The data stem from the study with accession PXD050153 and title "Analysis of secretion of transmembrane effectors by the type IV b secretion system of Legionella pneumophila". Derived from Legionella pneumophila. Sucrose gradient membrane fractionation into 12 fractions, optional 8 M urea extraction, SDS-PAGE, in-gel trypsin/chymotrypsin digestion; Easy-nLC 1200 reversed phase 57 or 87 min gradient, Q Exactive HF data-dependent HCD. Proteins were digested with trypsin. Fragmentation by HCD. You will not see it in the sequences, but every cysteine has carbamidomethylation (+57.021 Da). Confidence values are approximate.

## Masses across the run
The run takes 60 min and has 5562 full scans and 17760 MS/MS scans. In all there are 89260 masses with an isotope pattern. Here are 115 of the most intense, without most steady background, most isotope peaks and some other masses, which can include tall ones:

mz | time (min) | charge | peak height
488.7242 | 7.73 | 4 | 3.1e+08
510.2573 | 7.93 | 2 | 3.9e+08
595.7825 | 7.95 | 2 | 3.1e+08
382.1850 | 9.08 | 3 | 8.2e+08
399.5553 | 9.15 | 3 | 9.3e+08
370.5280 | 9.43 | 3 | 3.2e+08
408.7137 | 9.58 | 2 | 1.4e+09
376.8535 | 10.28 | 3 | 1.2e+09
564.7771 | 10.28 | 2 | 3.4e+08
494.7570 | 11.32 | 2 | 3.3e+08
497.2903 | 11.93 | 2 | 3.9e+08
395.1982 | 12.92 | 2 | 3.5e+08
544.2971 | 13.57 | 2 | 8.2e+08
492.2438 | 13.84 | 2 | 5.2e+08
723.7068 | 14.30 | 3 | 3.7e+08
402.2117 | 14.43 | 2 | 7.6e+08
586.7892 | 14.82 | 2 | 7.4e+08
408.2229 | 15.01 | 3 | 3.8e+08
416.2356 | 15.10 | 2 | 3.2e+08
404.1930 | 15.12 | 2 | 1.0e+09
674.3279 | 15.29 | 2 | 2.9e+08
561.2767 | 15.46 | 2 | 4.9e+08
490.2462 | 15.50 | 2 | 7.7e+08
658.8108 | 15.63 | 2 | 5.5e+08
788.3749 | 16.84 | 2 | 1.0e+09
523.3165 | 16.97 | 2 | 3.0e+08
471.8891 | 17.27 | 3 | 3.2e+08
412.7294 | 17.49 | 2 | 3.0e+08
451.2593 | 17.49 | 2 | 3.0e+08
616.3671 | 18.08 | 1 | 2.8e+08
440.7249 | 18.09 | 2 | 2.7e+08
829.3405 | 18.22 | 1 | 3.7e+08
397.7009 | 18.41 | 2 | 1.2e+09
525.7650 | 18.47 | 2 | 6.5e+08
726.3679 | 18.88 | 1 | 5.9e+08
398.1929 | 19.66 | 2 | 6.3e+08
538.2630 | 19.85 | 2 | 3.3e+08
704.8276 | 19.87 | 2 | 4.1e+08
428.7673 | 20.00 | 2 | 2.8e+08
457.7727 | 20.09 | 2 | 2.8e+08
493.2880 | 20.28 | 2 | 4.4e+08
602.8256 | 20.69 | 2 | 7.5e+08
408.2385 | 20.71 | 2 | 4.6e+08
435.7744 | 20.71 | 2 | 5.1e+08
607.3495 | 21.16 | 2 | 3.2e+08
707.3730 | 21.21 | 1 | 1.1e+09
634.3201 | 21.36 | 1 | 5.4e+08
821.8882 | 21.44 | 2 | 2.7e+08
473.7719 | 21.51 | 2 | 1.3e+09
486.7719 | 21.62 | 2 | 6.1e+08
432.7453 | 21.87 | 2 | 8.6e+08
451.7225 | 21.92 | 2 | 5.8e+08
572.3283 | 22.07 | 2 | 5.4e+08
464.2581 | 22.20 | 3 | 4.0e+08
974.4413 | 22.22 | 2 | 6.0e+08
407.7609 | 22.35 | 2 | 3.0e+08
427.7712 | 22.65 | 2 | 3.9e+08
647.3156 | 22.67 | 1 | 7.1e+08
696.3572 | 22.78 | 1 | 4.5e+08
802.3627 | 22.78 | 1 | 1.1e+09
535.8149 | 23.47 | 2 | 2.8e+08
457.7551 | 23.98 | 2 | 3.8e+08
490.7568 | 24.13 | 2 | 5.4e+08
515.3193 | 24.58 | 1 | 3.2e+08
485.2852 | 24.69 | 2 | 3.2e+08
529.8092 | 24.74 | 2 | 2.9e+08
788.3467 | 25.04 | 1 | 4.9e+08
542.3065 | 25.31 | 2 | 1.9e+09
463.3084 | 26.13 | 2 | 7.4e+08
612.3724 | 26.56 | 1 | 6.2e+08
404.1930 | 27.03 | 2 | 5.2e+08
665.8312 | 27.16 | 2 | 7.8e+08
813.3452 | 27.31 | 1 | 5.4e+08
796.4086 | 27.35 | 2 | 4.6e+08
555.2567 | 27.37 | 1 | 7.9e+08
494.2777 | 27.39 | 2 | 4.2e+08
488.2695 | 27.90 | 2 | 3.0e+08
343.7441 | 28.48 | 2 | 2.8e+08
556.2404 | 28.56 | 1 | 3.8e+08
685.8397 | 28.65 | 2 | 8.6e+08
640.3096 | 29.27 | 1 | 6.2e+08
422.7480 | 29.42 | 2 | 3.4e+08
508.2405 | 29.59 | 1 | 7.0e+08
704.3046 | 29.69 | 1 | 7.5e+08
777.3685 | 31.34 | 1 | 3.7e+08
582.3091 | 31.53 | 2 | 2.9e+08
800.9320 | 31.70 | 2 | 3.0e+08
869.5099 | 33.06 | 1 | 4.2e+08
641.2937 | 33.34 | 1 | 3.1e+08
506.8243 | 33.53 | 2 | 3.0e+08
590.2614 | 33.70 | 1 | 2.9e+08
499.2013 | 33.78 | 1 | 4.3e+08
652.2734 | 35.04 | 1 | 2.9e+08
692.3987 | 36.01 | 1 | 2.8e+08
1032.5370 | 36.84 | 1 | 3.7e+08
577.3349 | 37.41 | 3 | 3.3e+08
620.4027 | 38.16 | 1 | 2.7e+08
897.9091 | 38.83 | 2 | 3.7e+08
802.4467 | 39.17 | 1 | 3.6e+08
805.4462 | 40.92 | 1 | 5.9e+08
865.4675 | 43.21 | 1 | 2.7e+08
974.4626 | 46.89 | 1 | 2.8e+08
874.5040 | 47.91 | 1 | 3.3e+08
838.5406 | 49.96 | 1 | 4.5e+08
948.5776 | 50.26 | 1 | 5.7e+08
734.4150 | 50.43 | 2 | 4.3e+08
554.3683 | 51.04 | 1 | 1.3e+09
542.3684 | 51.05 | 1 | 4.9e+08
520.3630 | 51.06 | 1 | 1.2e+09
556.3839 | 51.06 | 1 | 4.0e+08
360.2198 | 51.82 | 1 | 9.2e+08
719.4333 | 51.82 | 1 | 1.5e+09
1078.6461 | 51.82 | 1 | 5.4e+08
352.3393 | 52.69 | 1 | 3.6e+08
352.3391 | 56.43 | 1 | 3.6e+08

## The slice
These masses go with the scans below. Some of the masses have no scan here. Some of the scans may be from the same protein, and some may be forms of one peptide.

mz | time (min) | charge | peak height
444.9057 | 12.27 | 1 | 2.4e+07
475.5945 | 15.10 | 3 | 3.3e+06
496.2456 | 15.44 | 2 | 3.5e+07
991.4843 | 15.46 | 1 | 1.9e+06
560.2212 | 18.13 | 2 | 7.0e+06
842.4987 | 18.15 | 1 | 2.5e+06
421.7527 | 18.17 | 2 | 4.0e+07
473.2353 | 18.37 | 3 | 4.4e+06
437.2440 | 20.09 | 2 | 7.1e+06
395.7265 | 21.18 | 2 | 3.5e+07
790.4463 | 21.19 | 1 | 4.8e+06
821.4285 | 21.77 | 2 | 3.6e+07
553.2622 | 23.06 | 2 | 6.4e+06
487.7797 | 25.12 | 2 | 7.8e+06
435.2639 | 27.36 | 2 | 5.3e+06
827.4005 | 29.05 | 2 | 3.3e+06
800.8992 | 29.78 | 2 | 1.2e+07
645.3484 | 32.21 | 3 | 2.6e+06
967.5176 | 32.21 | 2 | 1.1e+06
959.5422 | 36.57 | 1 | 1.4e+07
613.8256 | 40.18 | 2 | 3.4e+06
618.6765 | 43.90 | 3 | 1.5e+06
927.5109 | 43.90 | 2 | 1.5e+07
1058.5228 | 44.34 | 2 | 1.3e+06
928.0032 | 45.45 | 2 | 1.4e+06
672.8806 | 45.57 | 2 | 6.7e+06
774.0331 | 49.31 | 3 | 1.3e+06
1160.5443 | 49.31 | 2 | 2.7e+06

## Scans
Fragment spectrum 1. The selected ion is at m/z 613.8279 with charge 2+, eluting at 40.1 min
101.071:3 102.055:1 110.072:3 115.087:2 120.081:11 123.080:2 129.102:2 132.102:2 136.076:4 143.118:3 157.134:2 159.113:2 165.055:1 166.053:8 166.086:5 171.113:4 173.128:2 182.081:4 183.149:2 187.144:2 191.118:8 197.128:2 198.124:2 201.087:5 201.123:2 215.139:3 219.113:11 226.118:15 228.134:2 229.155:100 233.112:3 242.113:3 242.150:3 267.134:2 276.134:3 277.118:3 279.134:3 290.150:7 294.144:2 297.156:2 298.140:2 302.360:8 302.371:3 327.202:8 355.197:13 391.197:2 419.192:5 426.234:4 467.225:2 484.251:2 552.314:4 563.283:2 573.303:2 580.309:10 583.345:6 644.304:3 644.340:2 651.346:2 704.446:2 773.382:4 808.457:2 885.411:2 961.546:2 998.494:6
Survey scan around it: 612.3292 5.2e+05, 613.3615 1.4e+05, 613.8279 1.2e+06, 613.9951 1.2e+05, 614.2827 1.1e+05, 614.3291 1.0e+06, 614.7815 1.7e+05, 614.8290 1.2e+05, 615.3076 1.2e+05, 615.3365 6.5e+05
Assignments:
132.10	y1 +L
229.16	y2 +P
583.35	y6
808.46	y8 +PQ
219.11	b2 +AF
290.15	b3 +A
419.19	b4 +E
644.30	b6 +PQ
885.41	b9 +PSG
998.49	b10 +L
191.12	a2
391.20	a4
143.12	int(GL-CO)
171.11	int(GL)
198.12	int(PQ-CO)
201.09	int(AE)
226.12	int(PQ)
242.11	int(PSG)
298.14	int(AEP)
355.20	int(PSGL)
467.23	int(PQPSG)
580.31	int(PQPSGL)
101.07	imm. Q
102.06	imm. E
120.08	imm. F
Leading candidate: AFAEPQPSGLPL
Probability: 0.99

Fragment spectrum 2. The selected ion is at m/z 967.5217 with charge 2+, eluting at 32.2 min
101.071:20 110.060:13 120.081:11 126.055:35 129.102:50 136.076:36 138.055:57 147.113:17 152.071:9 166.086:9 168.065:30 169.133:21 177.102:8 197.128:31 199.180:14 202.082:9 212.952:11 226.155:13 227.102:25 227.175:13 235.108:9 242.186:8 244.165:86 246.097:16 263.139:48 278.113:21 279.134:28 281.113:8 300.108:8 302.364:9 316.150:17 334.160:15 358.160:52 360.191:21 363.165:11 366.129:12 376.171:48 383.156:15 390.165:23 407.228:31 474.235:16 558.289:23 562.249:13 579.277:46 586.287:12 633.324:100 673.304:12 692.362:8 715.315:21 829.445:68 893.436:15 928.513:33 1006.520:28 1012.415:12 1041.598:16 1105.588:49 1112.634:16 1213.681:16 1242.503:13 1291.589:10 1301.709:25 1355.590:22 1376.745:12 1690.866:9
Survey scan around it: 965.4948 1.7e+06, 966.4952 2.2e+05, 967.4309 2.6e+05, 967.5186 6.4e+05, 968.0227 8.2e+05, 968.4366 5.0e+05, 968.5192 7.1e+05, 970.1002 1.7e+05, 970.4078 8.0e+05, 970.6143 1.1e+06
Assignments:
147.11	y1 +K
244.17	y2 +P
407.23	y3 +Y
633.32	y5 +PE
829.45	y7 +PV
928.51	y8 +V
1041.60	y9 +I
1112.63	y10 +A
1213.68	y11 +T
1376.75	y12 +Y
242.19	b2 +KL
558.29	b5 +SND
893.44	b8 +YTA
1006.52	b9 +I
1105.59	b10 +V
1301.71	b12 +PV
1690.87	b15 +PEY
129.10	y1-H2O
226.16	y2-H2O
390.17	int(PEY)
586.29	int(PVPEY)
136.08	imm. Y
Leading candidate: KLSNDYTAIVPVPEYPK
Probability: 0.99

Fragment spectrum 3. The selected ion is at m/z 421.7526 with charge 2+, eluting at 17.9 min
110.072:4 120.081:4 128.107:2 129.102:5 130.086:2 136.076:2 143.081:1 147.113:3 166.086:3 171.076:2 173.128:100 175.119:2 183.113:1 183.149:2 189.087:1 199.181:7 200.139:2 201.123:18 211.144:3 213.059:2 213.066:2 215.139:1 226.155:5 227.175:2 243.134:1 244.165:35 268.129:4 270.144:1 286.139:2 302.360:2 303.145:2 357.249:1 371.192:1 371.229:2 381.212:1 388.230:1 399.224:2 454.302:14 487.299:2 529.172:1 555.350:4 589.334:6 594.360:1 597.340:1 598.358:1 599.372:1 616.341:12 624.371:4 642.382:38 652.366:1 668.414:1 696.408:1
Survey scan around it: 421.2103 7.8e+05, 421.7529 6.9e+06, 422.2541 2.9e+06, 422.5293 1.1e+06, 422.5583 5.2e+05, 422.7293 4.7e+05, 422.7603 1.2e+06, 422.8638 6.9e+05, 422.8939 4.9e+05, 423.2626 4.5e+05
Assignments:
147.11	y1 +K
244.17	y2 +P
357.25	y3 +L
454.30	y4 +P
555.35	y5 +T
642.38	y6 +S
201.12	b2 +SL
129.10	y1-H2O
130.09	y1-NH3
226.16	y2-H2O
624.37	y6-H2O
183.11	b2-H2O
270.14	b3-H2O
371.19	b4-H2O
173.13	a2
171.08	int(ST-H2O)
183.15	int(PL-CO)
189.09	int(ST)
211.14	int(PL)
268.13	int(STP-H2O)
286.14	int(STP)
399.22	int(LSTP)
Leading candidate: SLSTPLPK
Probability: 0.99

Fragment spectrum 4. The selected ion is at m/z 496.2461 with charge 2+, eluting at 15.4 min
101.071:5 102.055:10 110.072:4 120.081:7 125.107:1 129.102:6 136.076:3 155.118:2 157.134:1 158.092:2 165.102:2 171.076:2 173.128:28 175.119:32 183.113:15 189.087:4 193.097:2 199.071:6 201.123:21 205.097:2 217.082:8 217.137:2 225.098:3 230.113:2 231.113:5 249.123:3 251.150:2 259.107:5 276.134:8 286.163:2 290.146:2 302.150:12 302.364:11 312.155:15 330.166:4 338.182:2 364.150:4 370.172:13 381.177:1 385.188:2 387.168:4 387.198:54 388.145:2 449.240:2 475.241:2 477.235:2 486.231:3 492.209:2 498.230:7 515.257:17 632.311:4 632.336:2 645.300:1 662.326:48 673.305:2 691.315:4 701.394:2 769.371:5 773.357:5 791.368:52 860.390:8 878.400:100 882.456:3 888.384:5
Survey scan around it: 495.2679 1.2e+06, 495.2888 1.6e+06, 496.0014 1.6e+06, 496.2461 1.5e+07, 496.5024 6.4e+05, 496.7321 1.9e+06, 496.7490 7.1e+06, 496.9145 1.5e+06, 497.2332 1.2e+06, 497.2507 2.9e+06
Assignments:
175.12	y1 +R
290.15	y2 +D
387.20	y3 +P
515.26	y4 +Q
662.33	y5 +F
791.37	y6 +E
878.40	y7 +S
201.12	b2 +IS
330.17	b3 +E
477.24	b4 +F
158.09	y1-NH3
370.17	y3-NH3
498.23	y4-NH3
645.30	y5-NH3
773.36	y6-H2O
860.39	y7-H2O
183.11	b2-H2O
312.16	b3-H2O
173.13	a2
449.24	a4
189.09	int(SE-CO)
199.07	int(SE-H2O)
217.08	int(SE)
276.13	int(FQ)
364.15	int(SEF)
492.21	int(SEFQ)
101.07	imm. Q
102.06	imm. E
120.08	imm. F
Leading candidate: ISEFQPDR
Probability: 0.99

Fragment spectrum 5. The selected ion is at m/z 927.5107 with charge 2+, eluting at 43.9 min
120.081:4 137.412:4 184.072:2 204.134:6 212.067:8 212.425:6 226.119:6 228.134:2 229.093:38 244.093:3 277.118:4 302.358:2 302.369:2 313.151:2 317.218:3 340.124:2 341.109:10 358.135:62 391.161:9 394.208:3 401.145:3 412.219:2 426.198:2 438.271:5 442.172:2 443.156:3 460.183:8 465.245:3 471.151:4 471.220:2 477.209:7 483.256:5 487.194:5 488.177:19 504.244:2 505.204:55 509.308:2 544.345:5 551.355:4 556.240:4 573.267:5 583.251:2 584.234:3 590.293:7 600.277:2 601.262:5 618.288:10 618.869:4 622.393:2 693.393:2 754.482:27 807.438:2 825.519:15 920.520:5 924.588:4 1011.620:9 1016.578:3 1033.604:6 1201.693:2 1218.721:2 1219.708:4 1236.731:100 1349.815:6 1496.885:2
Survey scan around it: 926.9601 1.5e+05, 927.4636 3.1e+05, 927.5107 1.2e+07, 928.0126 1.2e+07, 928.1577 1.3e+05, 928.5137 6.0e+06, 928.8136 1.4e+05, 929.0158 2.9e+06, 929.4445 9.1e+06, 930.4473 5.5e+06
Assignments:
204.13	y2 +GK
317.22	y3 +I
544.35	y5 +NL
754.48	y7 +PI
825.52	y8 +A
924.59	y9 +V
1011.62	y10 +S
1236.73	y12 +PQ
618.87	y12(2+)
1349.82	y13 +I
1496.89	y14 +F
229.09	b2 +NN
358.14	b3 +E
505.20	b4 +F
618.29	b5 +I
1218.72	y12-H2O
1219.71	y12-NH3
212.07	b2-NH3
340.12	b3-H2O
341.11	b3-NH3
487.19	b4-H2O
488.18	b4-NH3
600.28	b5-H2O
601.26	b5-NH3
477.21	a4
590.29	a5
226.12	int(PQ)
228.13	int(IN)
244.09	int(NE)
277.12	int(EF)
313.15	int(PQS)
391.16	int(NEF)
412.22	int(PQSV)
438.27	int(PINL)
483.26	int(PQSVA)
504.24	int(NEFI)
551.36	int(PINLI)
120.08	imm. F
Leading candidate: NNEFIPQSVAPINLIGK
Probability: 0.99

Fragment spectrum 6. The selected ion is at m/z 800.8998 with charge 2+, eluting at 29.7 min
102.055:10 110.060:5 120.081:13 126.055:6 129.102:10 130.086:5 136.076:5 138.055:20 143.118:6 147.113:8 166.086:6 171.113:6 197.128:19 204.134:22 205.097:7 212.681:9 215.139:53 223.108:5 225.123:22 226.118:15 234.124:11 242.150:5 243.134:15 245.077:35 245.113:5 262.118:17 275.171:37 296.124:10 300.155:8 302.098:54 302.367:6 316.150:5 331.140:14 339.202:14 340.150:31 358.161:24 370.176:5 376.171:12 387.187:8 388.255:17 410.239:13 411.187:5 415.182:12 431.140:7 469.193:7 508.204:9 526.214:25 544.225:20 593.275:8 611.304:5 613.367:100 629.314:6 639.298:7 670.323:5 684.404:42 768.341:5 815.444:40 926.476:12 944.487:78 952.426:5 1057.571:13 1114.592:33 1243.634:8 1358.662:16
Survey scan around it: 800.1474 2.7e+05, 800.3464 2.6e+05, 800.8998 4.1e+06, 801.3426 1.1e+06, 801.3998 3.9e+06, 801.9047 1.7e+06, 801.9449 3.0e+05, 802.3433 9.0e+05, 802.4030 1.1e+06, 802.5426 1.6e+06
Assignments:
147.11	y1 +K
204.13	y2 +G
275.17	y3 +A
388.26	y4 +I
613.37	y6 +PQ
684.40	y7 +A
815.44	y8 +M
944.49	y9 +E
1057.57	y10 +I
1114.59	y11 +G
1243.63	y12 +E
1358.66	y13 +D
243.13	b2 +EI
358.16	b3 +D
544.23	b5 +EG
129.10	y1-H2O
130.09	y1-NH3
926.48	y9-H2O
225.12	b2-H2O
340.15	b3-H2O
469.19	b4-H2O
526.21	b5-H2O
639.30	b6-H2O
768.34	b7-H2O
102.06	a1
215.14	a2
143.12	int(GI-CO)
171.11	int(GI)
226.12	int(PQ)
242.15	int(QI)
245.08	int(DE)
300.16	int(EGI)
302.10	int(DEG)
339.20	int(PQI)
410.24	int(APQI)
415.18	int(IDEG)
Leading candidate: EIDEGIEMAPQIAGK
Probability: 0.99

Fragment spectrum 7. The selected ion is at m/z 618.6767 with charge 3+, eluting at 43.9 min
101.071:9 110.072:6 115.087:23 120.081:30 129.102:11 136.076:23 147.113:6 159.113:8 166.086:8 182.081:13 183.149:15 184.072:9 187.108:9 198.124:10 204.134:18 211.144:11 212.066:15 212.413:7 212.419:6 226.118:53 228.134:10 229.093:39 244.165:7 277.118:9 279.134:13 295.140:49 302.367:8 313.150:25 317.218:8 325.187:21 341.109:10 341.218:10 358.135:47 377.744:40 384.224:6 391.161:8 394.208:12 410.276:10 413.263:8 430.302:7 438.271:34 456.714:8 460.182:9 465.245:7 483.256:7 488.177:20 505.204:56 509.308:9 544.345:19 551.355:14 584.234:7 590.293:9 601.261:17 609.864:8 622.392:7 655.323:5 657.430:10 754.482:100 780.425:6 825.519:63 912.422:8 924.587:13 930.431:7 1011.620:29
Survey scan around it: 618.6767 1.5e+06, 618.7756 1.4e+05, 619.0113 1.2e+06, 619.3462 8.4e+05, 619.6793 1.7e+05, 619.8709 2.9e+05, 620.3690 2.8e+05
Same neutral mass as scan 5, in a different charge state and at about the same time. The peaks in common include scan 5's b4, y2, y3, y5, y7, y8, y9 and y10.
Assignments:
147.11	y1 +K
204.13	y2 +G
317.22	y3 +I
159.11	y3(2+)
430.30	y4 +L
544.35	y5 +N
657.43	y6 +I
754.48	y7 +P
377.74	y7(2+)
825.52	y8 +A
413.26	y8(2+)
924.59	y9 +V
1011.62	y10 +S
229.09	b2 +NN
358.14	b3 +E
505.20	b4 +F
930.43	b8
129.10	y1-H2O
187.11	y2-NH3
609.86	y12-H2O(2+)
212.07	b2-NH3
341.11	b3-NH3
488.18	b4-NH3
601.26	b5-NH3
912.42	b8-H2O
183.15	int(IP-CO)
198.12	int(PQ-CO)
211.14	int(IP)
226.12	int(PQ)
228.13	int(IN)
277.12	int(EF)
295.14	int(PQS-H2O)
313.15	int(PQS)
325.19	int(PIN)
341.22	int(INL)
391.16	int(NEF)
438.27	int(PINL)
483.26	int(PQSVA)
551.36	int(PINLI)
101.07	imm. Q
120.08	imm. F
Leading candidate: NNEFIPQSVAPINLIGK
Probability: 0.99

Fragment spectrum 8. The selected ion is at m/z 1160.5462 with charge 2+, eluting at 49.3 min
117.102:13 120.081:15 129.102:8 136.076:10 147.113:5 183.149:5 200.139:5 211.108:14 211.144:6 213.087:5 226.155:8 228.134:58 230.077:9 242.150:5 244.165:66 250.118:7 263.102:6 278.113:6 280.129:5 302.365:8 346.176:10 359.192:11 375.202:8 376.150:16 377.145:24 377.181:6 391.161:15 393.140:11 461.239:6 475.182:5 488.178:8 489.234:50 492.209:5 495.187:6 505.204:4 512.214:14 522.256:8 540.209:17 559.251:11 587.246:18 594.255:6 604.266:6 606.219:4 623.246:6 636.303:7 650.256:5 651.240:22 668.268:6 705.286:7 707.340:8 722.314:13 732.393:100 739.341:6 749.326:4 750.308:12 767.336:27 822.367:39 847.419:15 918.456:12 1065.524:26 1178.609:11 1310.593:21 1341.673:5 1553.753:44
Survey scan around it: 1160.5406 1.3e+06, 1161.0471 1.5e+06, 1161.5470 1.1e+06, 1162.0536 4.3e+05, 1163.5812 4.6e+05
Assignments:
147.11	y1 +K
244.17	y2 +P
359.19	y3 +D
522.26	y4 +Y
732.39	y6 +PL
847.42	y7 +D
918.46	y8 +A
1065.52	y9 +F
1178.61	y10 +I
1341.67	y11 +Y
1553.75	y13 +PD
228.13	b2 +VQ
375.20	b3 +F
604.27	b5 +DN
767.34	b6 +Y
129.10	y1-H2O
226.16	y2-H2O
211.11	b2-NH3
587.25	b5-NH3
749.33	b6-H2O
750.31	b6-NH3
200.14	a2
739.34	a6
183.15	int(PL-CO)
211.14	int(PL)
213.09	int(PD)
230.08	int(DN)
250.12	int(NY-CO)
263.10	int(FD)
278.11	int(NY)
376.15	int(YPD)
377.15	int(FDN)
391.16	int(QFD)
393.14	int(DNY)
489.23	int(PDYI)
505.20	int(QFDN)
540.21	int(FDNY)
636.30	int(PDYIF)
707.34	int(PDYIFA)
120.08	imm. F
136.08	imm. Y
Leading candidate: VQFDNYPDYIFADPLYDPK
Probability: 0.99

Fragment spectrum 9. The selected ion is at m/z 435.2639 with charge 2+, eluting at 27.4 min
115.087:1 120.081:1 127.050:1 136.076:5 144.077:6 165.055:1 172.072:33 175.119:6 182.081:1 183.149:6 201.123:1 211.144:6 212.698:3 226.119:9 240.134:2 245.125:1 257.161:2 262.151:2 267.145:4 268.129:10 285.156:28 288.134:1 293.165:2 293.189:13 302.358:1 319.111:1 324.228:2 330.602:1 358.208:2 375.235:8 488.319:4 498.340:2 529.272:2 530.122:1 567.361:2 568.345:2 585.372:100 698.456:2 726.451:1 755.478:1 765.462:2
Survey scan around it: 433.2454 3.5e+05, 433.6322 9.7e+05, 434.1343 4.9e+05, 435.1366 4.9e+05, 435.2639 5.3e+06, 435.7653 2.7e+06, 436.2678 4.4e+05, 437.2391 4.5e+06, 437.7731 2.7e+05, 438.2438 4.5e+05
Assignments:
175.12	y1 +R
262.15	y2 +S
375.24	y3 +L
488.32	y4 +I
585.37	y5 +P
293.19	y5(2+)
698.46	y6 +L
755.48	y7 +G
172.07	b2 +NG
285.16	b3 +L
245.13	y2-NH3
358.21	y3-NH3
567.36	y5-H2O
568.35	y5-NH3
267.15	b3-H2O
268.13	b3-NH3
144.08	a2
257.16	a3
183.15	int(LP-CO)
201.12	int(LS)
211.14	int(LP)
324.23	int(LPI)
Leading candidate: NGLPILSR
Probability: 0.99

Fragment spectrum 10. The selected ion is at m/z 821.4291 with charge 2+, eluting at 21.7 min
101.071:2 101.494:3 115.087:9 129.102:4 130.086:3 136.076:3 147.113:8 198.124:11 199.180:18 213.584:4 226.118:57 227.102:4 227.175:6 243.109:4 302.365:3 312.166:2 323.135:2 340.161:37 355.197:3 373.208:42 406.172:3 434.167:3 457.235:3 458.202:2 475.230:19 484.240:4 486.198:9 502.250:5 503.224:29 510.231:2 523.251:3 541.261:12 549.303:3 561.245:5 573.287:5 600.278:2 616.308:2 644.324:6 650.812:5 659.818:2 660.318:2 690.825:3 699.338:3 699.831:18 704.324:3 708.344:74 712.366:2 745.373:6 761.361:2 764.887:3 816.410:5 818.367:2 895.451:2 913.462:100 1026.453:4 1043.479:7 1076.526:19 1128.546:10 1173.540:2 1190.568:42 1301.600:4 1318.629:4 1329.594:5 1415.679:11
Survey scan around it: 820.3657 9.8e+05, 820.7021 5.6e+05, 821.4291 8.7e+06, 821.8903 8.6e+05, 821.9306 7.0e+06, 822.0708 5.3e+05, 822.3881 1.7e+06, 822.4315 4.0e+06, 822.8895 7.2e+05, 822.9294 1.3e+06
Assignments:
147.11	y1 +K
373.21	y3 +PE
502.25	y4 +E
573.29	y5 +A
644.32	y6 +A
745.37	y7 +T
816.41	y8 +A
913.46	y9 +P
457.24	y9(2+)
1076.53	y10 +Y
1190.57	y11 +N
1318.63	y12 +Q
659.82	y12(2+)
1415.68	y13 +P
708.34	y13(2+)
764.89	y14(2+) +L
227.18	b2 +LL
129.10	y1-H2O
130.09	y1-NH3
355.20	y3-H2O
484.24	y4-H2O
895.45	y9-H2O
1173.54	y11-NH3
1301.60	y12-NH3
650.81	y12-H2O(2+)
699.34	y13-H2O(2+)
699.83	y13-NH3(2+)
549.30	b5-NH3
712.37	b6-NH3
199.18	a2
198.12	int(PQ-CO)
226.12	int(PQ)
227.10	int(EP)
243.11	int(QN)
340.16	int(PQN)
406.17	int(QNY)
503.22	int(PQNY)
541.26	int(PATAAE)
600.28	int(PQNYP)
101.07	imm. Q
136.08	imm. Y
660.32	y12(2+) 13C
Leading candidate: LLPQNYPATAAEPEK
Probability: 0.99

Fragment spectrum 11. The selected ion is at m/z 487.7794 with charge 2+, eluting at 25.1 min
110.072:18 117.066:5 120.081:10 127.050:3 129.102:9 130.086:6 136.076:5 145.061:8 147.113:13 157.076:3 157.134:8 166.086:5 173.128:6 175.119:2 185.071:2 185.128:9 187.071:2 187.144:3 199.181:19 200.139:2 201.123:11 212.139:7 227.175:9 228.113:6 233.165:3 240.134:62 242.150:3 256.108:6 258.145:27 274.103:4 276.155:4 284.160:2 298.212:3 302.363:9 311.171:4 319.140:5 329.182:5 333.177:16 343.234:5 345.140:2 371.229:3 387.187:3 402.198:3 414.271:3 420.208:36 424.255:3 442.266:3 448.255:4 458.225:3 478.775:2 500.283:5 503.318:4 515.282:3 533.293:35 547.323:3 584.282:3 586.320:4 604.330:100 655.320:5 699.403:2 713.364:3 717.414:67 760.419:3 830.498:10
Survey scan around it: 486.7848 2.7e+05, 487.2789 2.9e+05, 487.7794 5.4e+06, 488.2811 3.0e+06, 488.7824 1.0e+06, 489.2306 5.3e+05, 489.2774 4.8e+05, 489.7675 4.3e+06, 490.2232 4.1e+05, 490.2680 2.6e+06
Assignments:
147.11	y1 +K
276.16	y2 +E
333.18	y3 +G
420.21	y4 +S
533.29	y5 +L
604.33	y6 +A
717.41	y7 +L
830.50	y8 +L
145.06	b2 +GS
258.15	b3 +L
371.23	b4 +L
442.27	b5 +A
699.40	b8 +LSG
129.10	y1-H2O
130.09	y1-NH3
402.20	y4-H2O
515.28	y5-H2O
586.32	y6-H2O
127.05	b2-H2O
240.13	b3-H2O
424.26	b5-H2O
117.07	a2
343.23	a4
414.27	a5
478.78	parent-H2O(2+)
157.13	int(LA-CO)
173.13	int(SL-CO)
185.13	int(LA)
187.07	int(GE)
199.18	int(LL-CO)
201.12	int(SL)
227.18	int(LL)
274.10	int(SGE)
298.21	int(LLA)
329.18	int(ALSG)
387.19	int(LSGE)
Leading candidate: GSLLALSGEK
Probability: 0.99

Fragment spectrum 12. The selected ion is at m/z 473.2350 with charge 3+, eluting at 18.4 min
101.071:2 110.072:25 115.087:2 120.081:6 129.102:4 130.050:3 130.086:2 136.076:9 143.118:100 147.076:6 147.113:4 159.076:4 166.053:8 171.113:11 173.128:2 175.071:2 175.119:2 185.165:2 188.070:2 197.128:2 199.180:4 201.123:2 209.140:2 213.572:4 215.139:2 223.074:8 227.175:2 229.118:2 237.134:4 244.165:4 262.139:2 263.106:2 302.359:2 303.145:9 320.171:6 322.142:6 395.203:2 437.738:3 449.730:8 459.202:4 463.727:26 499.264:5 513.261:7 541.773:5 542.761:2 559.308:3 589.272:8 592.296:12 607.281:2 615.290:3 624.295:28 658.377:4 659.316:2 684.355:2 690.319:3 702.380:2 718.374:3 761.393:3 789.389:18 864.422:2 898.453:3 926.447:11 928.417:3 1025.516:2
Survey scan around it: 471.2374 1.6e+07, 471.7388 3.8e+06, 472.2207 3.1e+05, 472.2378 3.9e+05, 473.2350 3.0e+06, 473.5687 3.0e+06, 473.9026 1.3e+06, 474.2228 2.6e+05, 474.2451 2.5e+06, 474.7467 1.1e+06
Assignments:
166.05	y1 +M[+15.9949]
223.07	y2 +G
322.14	y3 +V
459.20	y4 +H
659.32	y6 +TV
928.42	y9 +PGD
542.76	y10(2+) +R
624.30	y11(2+) +Y
171.11	b2 +GI
159.08	y2-CH4SO
395.20	y4-CH4SO
864.42	y9-CH4SO
592.30	y11-CH4SO(2+)
615.29	y11-H2O(2+)
143.12	a2
173.13	int(TV-CO)
201.12	int(TV)
209.14	int(VH-CO)
237.13	int(VH)
320.17	int(YR)
607.28	int(PGDTVH)
110.07	imm. H
136.08	imm. Y
Leading candidate: GIYRPGDTVHVGM[+15.9949]
Probability: 0.99

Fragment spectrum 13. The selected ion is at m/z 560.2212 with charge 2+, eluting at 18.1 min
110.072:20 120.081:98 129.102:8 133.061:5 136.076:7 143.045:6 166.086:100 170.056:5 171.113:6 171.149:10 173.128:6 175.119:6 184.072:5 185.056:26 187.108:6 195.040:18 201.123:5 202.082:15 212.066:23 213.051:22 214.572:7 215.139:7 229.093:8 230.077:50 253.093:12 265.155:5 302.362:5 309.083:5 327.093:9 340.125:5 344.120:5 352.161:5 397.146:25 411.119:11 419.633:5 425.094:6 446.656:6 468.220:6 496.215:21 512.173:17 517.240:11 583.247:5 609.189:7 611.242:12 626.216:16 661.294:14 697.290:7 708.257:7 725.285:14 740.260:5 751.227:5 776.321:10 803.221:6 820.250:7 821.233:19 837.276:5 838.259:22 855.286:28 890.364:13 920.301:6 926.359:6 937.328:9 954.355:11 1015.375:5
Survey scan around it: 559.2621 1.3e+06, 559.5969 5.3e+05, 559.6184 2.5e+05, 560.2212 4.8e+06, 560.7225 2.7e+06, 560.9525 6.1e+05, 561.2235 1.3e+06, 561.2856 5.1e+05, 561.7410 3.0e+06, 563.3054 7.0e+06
Assignments:
166.09	y1 +F
265.16	y2 +V
517.24	y4 +HD
661.29	y6 +GS
776.32	y7 +D
890.36	y8 +N
230.08	b2 +DN
344.12	b3 +N
740.26	b7
855.29	b8 +D
954.36	b9 +V
212.07	b2-H2O
213.05	b2-NH3
327.09	b3-NH3
837.28	b8-H2O
838.26	b8-NH3
419.63	b8-NH3(2+)
937.33	b9-NH3
202.08	a2
926.36	a9
229.09	int(NN)
253.09	int(HD)
340.13	int(SHD)
352.16	int(HDV)
397.15	int(DGSH)
110.07	imm. H
120.08	imm. F
Leading candidate: DNNDGSHDVF
Probability: 0.99

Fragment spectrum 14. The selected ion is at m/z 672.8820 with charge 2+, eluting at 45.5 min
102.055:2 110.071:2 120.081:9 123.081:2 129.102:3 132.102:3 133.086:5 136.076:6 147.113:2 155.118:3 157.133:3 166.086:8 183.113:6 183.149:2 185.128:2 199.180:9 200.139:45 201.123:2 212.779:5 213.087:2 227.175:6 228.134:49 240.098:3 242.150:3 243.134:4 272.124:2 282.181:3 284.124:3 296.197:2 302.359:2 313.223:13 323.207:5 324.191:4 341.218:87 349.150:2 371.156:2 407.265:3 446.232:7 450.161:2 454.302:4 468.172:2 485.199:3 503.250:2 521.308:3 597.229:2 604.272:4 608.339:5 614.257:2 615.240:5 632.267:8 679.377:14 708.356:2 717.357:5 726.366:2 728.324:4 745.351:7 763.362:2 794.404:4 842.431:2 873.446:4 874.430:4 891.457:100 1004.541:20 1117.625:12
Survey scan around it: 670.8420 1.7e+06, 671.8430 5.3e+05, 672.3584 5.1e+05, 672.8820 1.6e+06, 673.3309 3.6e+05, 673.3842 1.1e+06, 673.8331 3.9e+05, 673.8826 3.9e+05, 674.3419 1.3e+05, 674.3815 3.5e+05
Assignments:
147.11	y1 +K
407.27	y3 +FL
521.31	y4 +N
608.34	y5 +S
679.38	y6 +A
794.40	y7 +D
891.46	y8 +P
446.23	y8(2+)
1004.54	y9 +I
1117.63	y10 +L
228.13	b2 +NL
341.22	b3 +L
454.30	b4 +I
129.10	y1-H2O
873.45	y8-H2O
874.43	y8-NH3
323.21	b3-H2O
324.19	b3-NH3
200.14	a2
313.22	a3
199.18	int(LL-CO)
213.09	int(PD)
227.18	int(LL)
284.12	int(PDA)
349.15	int(SNF)
371.16	int(PDAS)
485.20	int(PDASN)
632.27	int(PDASNF)
120.08	imm. F
Leading candidate: NLLIPDASNFLK
Probability: 0.99

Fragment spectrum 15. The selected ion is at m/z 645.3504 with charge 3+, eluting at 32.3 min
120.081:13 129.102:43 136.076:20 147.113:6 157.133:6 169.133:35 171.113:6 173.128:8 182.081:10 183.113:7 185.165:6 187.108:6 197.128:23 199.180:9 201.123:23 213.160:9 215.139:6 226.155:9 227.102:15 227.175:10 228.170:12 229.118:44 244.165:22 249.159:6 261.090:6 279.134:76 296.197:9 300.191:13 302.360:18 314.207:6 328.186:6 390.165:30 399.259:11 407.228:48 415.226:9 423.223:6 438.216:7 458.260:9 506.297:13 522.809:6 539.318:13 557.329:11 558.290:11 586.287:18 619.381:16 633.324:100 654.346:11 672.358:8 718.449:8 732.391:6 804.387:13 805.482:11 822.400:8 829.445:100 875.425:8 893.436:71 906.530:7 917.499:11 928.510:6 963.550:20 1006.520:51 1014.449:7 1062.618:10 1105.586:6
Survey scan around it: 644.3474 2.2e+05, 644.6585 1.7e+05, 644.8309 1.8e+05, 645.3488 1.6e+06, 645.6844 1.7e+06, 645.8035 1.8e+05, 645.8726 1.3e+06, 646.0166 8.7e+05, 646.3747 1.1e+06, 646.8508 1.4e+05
Same neutral mass as scan 2, in a different charge state and at about the same time. Recurring here: that scan's b9, b10, y1, y2, y3, y5, y7 and y8.
Assignments:
147.11	y1 +K
244.17	y2 +P
407.23	y3 +Y
633.32	y5 +PE
732.39	y6 +V
829.45	y7 +P
415.23	y7(2+)
928.51	y8 +V
558.29	b5
822.40	b7 +YT
893.44	b8 +A
1006.52	b9 +I
1105.59	b10 +V
129.10	y1-H2O
226.16	y2-H2O
804.39	b7-H2O
875.43	b8-H2O
438.22	b8-H2O(2+)
169.13	int(VP-CO)
173.13	int(LS-CO)
183.11	int(LS-H2O)
185.17	int(IV-CO)
197.13	int(VP)
201.12	int(LS)
213.16	int(IV)
227.10	int(PE)
296.20	int(VPV)
390.17	int(PEY)
423.22	int(PVPE)
586.29	int(PVPEY)
136.08	imm. Y
Leading candidate: KLSNDYTAIVPVPEYPK
Probability: 0.99

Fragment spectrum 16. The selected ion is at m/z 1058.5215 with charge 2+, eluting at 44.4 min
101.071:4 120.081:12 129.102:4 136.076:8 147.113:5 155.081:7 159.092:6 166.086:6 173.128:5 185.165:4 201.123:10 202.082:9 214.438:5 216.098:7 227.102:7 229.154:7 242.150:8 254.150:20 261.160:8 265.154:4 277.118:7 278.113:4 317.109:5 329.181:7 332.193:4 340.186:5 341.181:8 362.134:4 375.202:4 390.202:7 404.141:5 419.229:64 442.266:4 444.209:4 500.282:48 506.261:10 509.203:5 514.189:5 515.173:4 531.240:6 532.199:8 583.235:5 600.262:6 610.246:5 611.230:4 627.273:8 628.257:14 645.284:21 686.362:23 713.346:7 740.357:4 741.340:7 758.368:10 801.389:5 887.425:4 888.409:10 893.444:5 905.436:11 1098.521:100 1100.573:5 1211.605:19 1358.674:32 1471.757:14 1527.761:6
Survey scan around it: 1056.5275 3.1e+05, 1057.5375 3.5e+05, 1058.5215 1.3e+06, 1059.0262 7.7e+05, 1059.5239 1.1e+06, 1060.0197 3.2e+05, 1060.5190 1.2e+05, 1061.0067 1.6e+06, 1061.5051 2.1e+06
Assignments:
147.11	y1 +K
332.19	y3 +GQ
500.28	y5 +PA
686.36	y6 +W
801.39	y7 +D
1098.52	y10 +PAE
1211.61	y11 +I
1358.67	y12 +F
1471.76	y13 +I
202.08	b2 +NS
317.11	b3 +D
404.14	b4 +S
532.20	b5 +Q
645.28	b6 +L
758.37	b7 +I
905.44	b8 +F
129.10	y1-H2O
514.19	b5-H2O
515.17	b5-NH3
627.27	b6-H2O
628.26	b6-NH3
740.36	b7-H2O
741.34	b7-NH3
887.43	b8-H2O
888.41	b8-NH3
216.10	int(SQ)
242.15	int(QL)
261.16	int(IF)
329.18	int(SQL)
442.27	int(SQLI)
444.21	int(DSQL)
101.07	imm. Q
120.08	imm. F
159.09	imm. W
Leading candidate: NSDSQLIFIPAEDWPAGQK
Probability: 0.99

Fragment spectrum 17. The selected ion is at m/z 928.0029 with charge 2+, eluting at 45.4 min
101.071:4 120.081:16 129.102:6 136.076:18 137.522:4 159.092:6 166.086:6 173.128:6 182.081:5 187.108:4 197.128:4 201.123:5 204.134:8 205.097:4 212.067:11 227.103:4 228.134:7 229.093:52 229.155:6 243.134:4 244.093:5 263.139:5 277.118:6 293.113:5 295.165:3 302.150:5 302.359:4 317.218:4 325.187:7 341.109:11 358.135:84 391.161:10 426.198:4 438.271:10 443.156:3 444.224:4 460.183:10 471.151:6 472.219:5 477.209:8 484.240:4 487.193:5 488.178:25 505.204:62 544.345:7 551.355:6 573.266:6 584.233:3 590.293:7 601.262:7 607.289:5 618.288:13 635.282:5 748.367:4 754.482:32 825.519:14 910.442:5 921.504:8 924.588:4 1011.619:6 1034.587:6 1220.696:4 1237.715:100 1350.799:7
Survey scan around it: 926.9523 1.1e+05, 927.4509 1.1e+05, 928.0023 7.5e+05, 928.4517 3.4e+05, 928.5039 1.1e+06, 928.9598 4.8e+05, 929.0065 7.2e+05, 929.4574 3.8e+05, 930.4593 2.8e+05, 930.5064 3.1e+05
Compared with scan 7, the neutral mass is about 0.98 Da heavier. Recurring here: that scan's b4, y2, y3, y5, y7, y8, y9 and y10.
Assignments:
204.13	y2 +GK
317.22	y3 +I
544.35	y5 +NL
754.48	y7 +PI
825.52	y8 +A
924.59	y9 +V
1011.62	y10 +S
1237.72	y12 +PQ[+0.9840]
1350.80	y13 +I
229.09	b2 +NN
358.14	b3 +E
505.20	b4 +F
618.29	b5 +I
129.10	y1-H2O
187.11	y2-NH3
1220.70	y12-NH3
212.07	b2-NH3
341.11	b3-NH3
487.19	b4-H2O
488.18	b4-NH3
601.26	b5-NH3
477.21	a4
590.29	a5
227.10	int(PQ[+0.9840])
228.13	int(IN)
244.09	int(NE)
277.12	int(EF)
325.19	int(PIN)
391.16	int(NEF)
438.27	int(PINL)
484.24	int(PQ[+0.9840]SVA)
551.36	int(PINLI)
120.08	imm. F
Leading candidate: NNEFIPQ[+0.9840]SVAPINLIGK
Probability: 0.95

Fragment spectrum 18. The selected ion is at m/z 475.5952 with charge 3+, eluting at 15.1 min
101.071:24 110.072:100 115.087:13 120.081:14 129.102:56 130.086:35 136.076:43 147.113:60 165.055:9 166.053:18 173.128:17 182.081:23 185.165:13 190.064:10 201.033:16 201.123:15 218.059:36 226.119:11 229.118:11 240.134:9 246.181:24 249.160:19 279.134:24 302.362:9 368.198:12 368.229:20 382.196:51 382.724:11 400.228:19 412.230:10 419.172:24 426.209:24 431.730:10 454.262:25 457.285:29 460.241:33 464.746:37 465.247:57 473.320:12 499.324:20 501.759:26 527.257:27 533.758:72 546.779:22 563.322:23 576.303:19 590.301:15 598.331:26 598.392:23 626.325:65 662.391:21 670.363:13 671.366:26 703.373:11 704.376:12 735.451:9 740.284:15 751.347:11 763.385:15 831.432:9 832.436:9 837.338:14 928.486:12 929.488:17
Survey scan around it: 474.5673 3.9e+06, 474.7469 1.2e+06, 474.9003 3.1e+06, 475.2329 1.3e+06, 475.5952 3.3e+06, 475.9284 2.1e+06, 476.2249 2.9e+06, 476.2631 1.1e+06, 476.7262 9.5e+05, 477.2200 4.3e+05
Assignments:
147.11	y1 +K
246.18	y2 +V
563.32	y5 +GM[+15.9949]I
662.39	y6 +V
400.23	y7(2+) +H
426.21	b4
527.26	b5 +T
626.33	b6 +V
763.39	b7 +H
382.20	b7(2+)
431.73	b8(2+) +V
460.24	b9(2+) +G
533.76	b10(2+) +M[+15.9949]
590.30	b11(2+) +I
129.10	y1-H2O
130.09	y1-NH3
499.32	y5-CH4SO
598.39	y6-CH4SO
735.45	y7-CH4SO
368.23	y7-CH4SO(2+)
598.33	a6
454.26	parent-CH4SO(3+)
110.07	imm. H
Leading candidate: RPGDTVHVGM[+15.9949]IVK
Probability: 0.99

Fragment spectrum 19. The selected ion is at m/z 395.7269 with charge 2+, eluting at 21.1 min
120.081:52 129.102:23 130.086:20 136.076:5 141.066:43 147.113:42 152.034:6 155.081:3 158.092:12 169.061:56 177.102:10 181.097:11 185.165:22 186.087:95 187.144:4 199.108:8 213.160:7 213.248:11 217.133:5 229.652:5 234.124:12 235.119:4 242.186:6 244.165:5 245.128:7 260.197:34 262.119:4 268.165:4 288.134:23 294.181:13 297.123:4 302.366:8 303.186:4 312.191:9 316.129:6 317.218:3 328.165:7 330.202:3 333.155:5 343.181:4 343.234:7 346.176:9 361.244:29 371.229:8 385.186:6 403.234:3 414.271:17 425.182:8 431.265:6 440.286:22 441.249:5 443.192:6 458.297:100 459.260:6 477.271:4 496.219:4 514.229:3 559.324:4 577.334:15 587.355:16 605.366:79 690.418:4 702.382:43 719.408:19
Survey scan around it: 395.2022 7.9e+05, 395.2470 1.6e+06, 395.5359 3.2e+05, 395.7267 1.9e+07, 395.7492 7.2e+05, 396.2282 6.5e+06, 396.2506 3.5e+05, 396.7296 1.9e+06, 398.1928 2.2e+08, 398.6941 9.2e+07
Assignments:
147.11	y1 +K
260.20	y2 +L
361.24	y3 +T
458.30	y4 +P
229.65	y4(2+)
605.37	y5 +F
303.19	y5(2+)
719.41	y6 +N
186.09	b2 +AN
333.16	b3 +F
129.10	y1-H2O
130.09	y1-NH3
242.19	y2-H2O
343.23	y3-H2O
440.29	y4-H2O
587.36	y5-H2O
294.18	y5-H2O(2+)
702.38	y6-NH3
169.06	b2-NH3
316.13	b3-NH3
514.23	b5-NH3
158.09	a2
181.10	int(PT-H2O)
199.11	int(PT)
217.13	int(FP-CO)
234.12	int(NF-CO)
245.13	int(FP)
262.12	int(NF)
312.19	int(PTL)
328.17	int(FPT-H2O)
346.18	int(FPT)
459.26	int(FPTL)
120.08	imm. F
Leading candidate: ANFPTLK
Probability: 0.99

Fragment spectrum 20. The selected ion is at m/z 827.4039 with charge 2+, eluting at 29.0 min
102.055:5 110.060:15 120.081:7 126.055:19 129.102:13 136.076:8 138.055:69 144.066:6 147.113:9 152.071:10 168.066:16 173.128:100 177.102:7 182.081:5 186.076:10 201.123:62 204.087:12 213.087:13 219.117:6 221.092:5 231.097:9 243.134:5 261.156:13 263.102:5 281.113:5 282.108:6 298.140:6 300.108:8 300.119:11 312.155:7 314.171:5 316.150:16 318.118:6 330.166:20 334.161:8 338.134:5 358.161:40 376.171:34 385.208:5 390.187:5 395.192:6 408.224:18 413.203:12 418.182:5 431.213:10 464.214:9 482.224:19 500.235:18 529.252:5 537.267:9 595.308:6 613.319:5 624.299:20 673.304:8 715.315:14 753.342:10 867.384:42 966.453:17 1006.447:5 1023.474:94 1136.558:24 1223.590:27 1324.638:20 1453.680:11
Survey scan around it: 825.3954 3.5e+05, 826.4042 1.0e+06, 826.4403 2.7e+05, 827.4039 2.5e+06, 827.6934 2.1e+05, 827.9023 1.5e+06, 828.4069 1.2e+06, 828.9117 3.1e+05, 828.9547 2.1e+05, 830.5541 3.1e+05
Assignments:
147.11	y1 +K
261.16	y2 +N
408.22	y3 +F
537.27	y4 +E
624.30	y5 +S
753.34	y6 +E
867.38	y7 +N
966.45	y8 +V
1023.47	y9 +G
1136.56	y10 +L
1223.59	y11 +S
1324.64	y12 +T
1453.68	y13 +E
201.12	b2 +SI
330.17	b3 +E
431.21	b4 +T
129.10	y1-H2O
1006.45	y9-NH3
312.16	b3-H2O
413.20	b4-H2O
500.24	b5-H2O
613.32	b6-H2O
173.13	a2
213.09	int(ET-H2O)
231.10	int(ET)
243.13	int(IE)
102.06	imm. E
120.08	imm. F
Leading candidate: SIETSLGVNESEFNK
Probability: 0.99

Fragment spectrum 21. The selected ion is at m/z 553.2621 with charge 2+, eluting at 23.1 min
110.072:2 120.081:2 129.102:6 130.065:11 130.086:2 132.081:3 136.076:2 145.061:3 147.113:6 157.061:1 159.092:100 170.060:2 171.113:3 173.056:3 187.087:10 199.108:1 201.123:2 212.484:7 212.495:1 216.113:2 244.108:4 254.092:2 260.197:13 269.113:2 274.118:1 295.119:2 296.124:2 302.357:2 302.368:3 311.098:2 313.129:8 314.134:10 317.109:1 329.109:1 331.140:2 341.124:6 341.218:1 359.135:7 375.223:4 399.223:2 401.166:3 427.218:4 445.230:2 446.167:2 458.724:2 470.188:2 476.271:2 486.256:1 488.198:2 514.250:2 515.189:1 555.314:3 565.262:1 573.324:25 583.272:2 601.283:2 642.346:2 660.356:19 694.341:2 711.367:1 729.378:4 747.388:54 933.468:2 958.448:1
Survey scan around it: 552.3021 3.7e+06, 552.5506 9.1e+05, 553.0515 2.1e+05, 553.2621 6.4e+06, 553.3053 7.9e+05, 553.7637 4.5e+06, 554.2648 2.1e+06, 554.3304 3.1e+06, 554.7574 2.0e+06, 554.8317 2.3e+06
Assignments:
147.11	y1 +K
260.20	y2 +L
375.22	y3 +D
476.27	y4 +T
573.32	y5 +P
660.36	y6 +S
747.39	y7 +S
933.47	y8 +W
173.06	b2 +DG
359.14	b3 +W
446.17	b4 +S
129.10	y1-H2O
130.09	y1-NH3
555.31	y5-H2O
642.35	y6-H2O
729.38	y7-H2O
458.72	y8-NH3(2+)
341.12	b3-H2O
515.19	b5-H2O
145.06	a2
331.14	a3
171.11	int(PT-CO)
199.11	int(PT)
216.11	int(GW-CO)
244.11	int(GW)
274.12	int(WS)
296.12	int(PTD-H2O)
314.13	int(PTD)
401.17	int(SPTD)
427.22	int(PTDL)
159.09	imm. W
Leading candidate: DGWSSPTDLK
Probability: 0.99

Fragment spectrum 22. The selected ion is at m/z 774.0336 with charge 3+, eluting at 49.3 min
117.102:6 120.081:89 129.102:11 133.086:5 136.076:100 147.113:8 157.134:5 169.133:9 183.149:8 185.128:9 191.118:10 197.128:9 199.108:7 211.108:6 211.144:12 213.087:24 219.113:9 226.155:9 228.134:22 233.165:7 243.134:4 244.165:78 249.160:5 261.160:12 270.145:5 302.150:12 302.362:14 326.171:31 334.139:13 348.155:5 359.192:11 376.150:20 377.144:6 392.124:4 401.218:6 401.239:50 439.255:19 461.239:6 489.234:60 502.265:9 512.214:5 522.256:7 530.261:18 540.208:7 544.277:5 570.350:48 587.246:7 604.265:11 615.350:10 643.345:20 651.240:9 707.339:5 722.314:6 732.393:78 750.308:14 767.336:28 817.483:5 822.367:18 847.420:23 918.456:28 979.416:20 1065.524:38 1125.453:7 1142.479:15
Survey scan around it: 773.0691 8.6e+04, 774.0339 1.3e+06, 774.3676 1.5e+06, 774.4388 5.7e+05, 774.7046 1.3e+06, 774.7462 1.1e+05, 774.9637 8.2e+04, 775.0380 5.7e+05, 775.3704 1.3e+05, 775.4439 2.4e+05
Same neutral mass as scan 8, at another charge and at about the same time. Shared peaks include that scan's y1, y2, y3, y4, y6, y7, y8 and y9.
Assignments:
147.11	y1 +K
244.17	y2 +P
359.19	y3 +D
522.26	y4 +Y
732.39	y6 +PL
847.42	y7 +D
918.46	y8 +A
1065.52	y9 +F
228.13	b2 +VQ
767.34	b6
979.42	b8 +PD
1142.48	b9 +Y
129.10	y1-H2O
226.16	y2-H2O
211.11	b2-NH3
587.25	b5-NH3
750.31	b6-NH3
1125.45	b9-NH3
183.15	int(PL-CO)
191.12	int(FA-CO)
211.14	int(PL)
213.09	int(PD)
219.11	int(FA)
233.17	int(IF-CO)
261.16	int(IF)
326.17	int(DPL)
334.14	int(FAD)
376.15	int(YPD)
377.14	int(FDN)
489.23	int(PDYI)
540.21	int(FDNY)
707.34	int(PDYIFA)
120.08	imm. F
136.08	imm. Y
Leading candidate: VQFDNYPDYIFADPLYDPK
Probability: 0.99

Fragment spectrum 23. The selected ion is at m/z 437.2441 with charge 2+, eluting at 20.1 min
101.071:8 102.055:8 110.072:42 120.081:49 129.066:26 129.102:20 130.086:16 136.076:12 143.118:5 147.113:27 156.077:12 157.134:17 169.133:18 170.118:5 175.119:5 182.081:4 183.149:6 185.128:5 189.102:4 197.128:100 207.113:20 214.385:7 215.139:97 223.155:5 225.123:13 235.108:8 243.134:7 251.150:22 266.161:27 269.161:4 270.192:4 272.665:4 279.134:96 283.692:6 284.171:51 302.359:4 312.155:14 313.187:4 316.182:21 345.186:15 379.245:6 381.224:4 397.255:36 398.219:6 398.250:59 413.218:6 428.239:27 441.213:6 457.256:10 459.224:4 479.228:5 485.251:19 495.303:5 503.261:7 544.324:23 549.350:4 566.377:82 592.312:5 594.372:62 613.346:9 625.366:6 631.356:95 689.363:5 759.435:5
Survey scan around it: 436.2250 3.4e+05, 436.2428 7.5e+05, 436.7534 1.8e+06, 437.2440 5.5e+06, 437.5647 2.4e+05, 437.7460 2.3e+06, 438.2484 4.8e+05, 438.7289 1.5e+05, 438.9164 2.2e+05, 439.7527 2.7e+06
Assignments:
147.11	y1 +K
284.17	y2 +H
397.26	y3 +L
544.32	y4 +F
272.67	y4(2+)
631.36	y5 +S
316.18	y5(2+)
243.13	b2 +EI
129.10	y1-H2O
130.09	y1-NH3
266.16	y2-H2O
379.25	y3-H2O
613.35	y5-H2O
225.12	b2-H2O
312.16	b3-H2O
459.22	b4-H2O
102.06	a1
215.14	a2
428.24	parent-H2O(2+)
207.11	int(SF-CO)
223.16	int(LH-CO)
235.11	int(SF)
251.15	int(LH)
398.22	int(FLH)
485.25	int(SFLH)
110.07	imm. H
120.08	imm. F
Leading candidate: EISFLHK
Probability: 0.95

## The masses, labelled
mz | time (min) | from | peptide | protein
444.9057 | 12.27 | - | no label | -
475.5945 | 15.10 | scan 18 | RPGDTVHVGM[+15.9949]IVK | Alpha-2-macroglobulin (A0AAN5T038)
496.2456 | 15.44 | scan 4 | ISEFQPDR | Alpha-2-macroglobulin (A0AAN5T038)
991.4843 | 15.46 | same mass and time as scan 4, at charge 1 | ISEFQPDR | Alpha-2-macroglobulin (A0AAN5T038)
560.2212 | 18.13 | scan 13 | DNNDGSHDVF | Alpha-2-macroglobulin (A0AAN5T038)
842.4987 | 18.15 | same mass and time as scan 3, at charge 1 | SLSTPLPK | Alpha-2-macroglobulin (A0AAN5T038)
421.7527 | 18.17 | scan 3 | SLSTPLPK | Alpha-2-macroglobulin (A0AAN5T038)
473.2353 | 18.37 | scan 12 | GIYRPGDTVHVGM[+15.9949] | Alpha-2-macroglobulin (A0AAN5T038)
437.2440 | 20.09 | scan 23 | EISFLHK | Alpha-2-macroglobulin (A0AAN5T038)
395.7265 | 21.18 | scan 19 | ANFPTLK | Alpha-2-macroglobulin (A0AAN5T038)
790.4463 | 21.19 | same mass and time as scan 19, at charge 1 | ANFPTLK | Alpha-2-macroglobulin (A0AAN5T038)
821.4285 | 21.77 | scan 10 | LLPQNYPATAAEPEK | Alpha-2-macroglobulin (A0AAN5T038)
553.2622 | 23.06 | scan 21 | DGWSSPTDLK | Alpha-2-macroglobulin (A0AAN5T038)
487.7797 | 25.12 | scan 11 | GSLLALSGEK | Alpha-2-macroglobulin (A0AAN5T038)
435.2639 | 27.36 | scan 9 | NGLPILSR | Alpha-2-macroglobulin (A0AAN5T038)
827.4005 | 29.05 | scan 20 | SIETSLGVNESEFNK | Alpha-2-macroglobulin (A0AAN5T038)
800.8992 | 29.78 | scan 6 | EIDEGIEMAPQIAGK | Alpha-2-macroglobulin (A0AAN5T038)
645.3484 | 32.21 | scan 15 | KLSNDYTAIVPVPEYPK | Alpha-2-macroglobulin (A0AAN5T038)
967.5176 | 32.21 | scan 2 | KLSNDYTAIVPVPEYPK | Alpha-2-macroglobulin (A0AAN5T038)
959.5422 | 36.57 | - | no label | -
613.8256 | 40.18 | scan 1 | AFAEPQPSGLPL | Alpha-2-macroglobulin (A0AAN5T038)
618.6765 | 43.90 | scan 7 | NNEFIPQSVAPINLIGK | Alpha-2-macroglobulin (A0AAN5T038)
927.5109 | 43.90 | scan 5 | NNEFIPQSVAPINLIGK | Alpha-2-macroglobulin (A0AAN5T038)
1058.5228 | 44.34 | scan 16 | NSDSQLIFIPAEDWPAGQK | Alpha-2-macroglobulin (A0AAN5T038)
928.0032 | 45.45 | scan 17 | NNEFIPQ[+0.9840]SVAPINLIGK | Alpha-2-macroglobulin (A0AAN5T038)
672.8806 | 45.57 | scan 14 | NLLIPDASNFLK | Alpha-2-macroglobulin (A0AAN5T038)
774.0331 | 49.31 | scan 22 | VQFDNYPDYIFADPLYDPK | Alpha-2-macroglobulin (A0AAN5T038)
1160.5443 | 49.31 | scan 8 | VQFDNYPDYIFADPLYDPK | Alpha-2-macroglobulin (A0AAN5T038)

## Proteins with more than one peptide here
- Scans 1, 2, 3, 4, 5, 6, 7, 8, 9, 10, 11, 12, 13, 14, 15, 16, 17, 18, 19, 20, 21, 22 and 23: 19 peptides of Alpha-2-macroglobulin (JBJ86_02540, A0AAN5T038). These scans cover residues 105-136, 140-158, 298-309, 330-344, 350-364, 381-388, 428-461, 587-596, 617-624, 632-638, 698-713, 715-726, 789-796, 809-818 and 847-865 of its 1921 residues.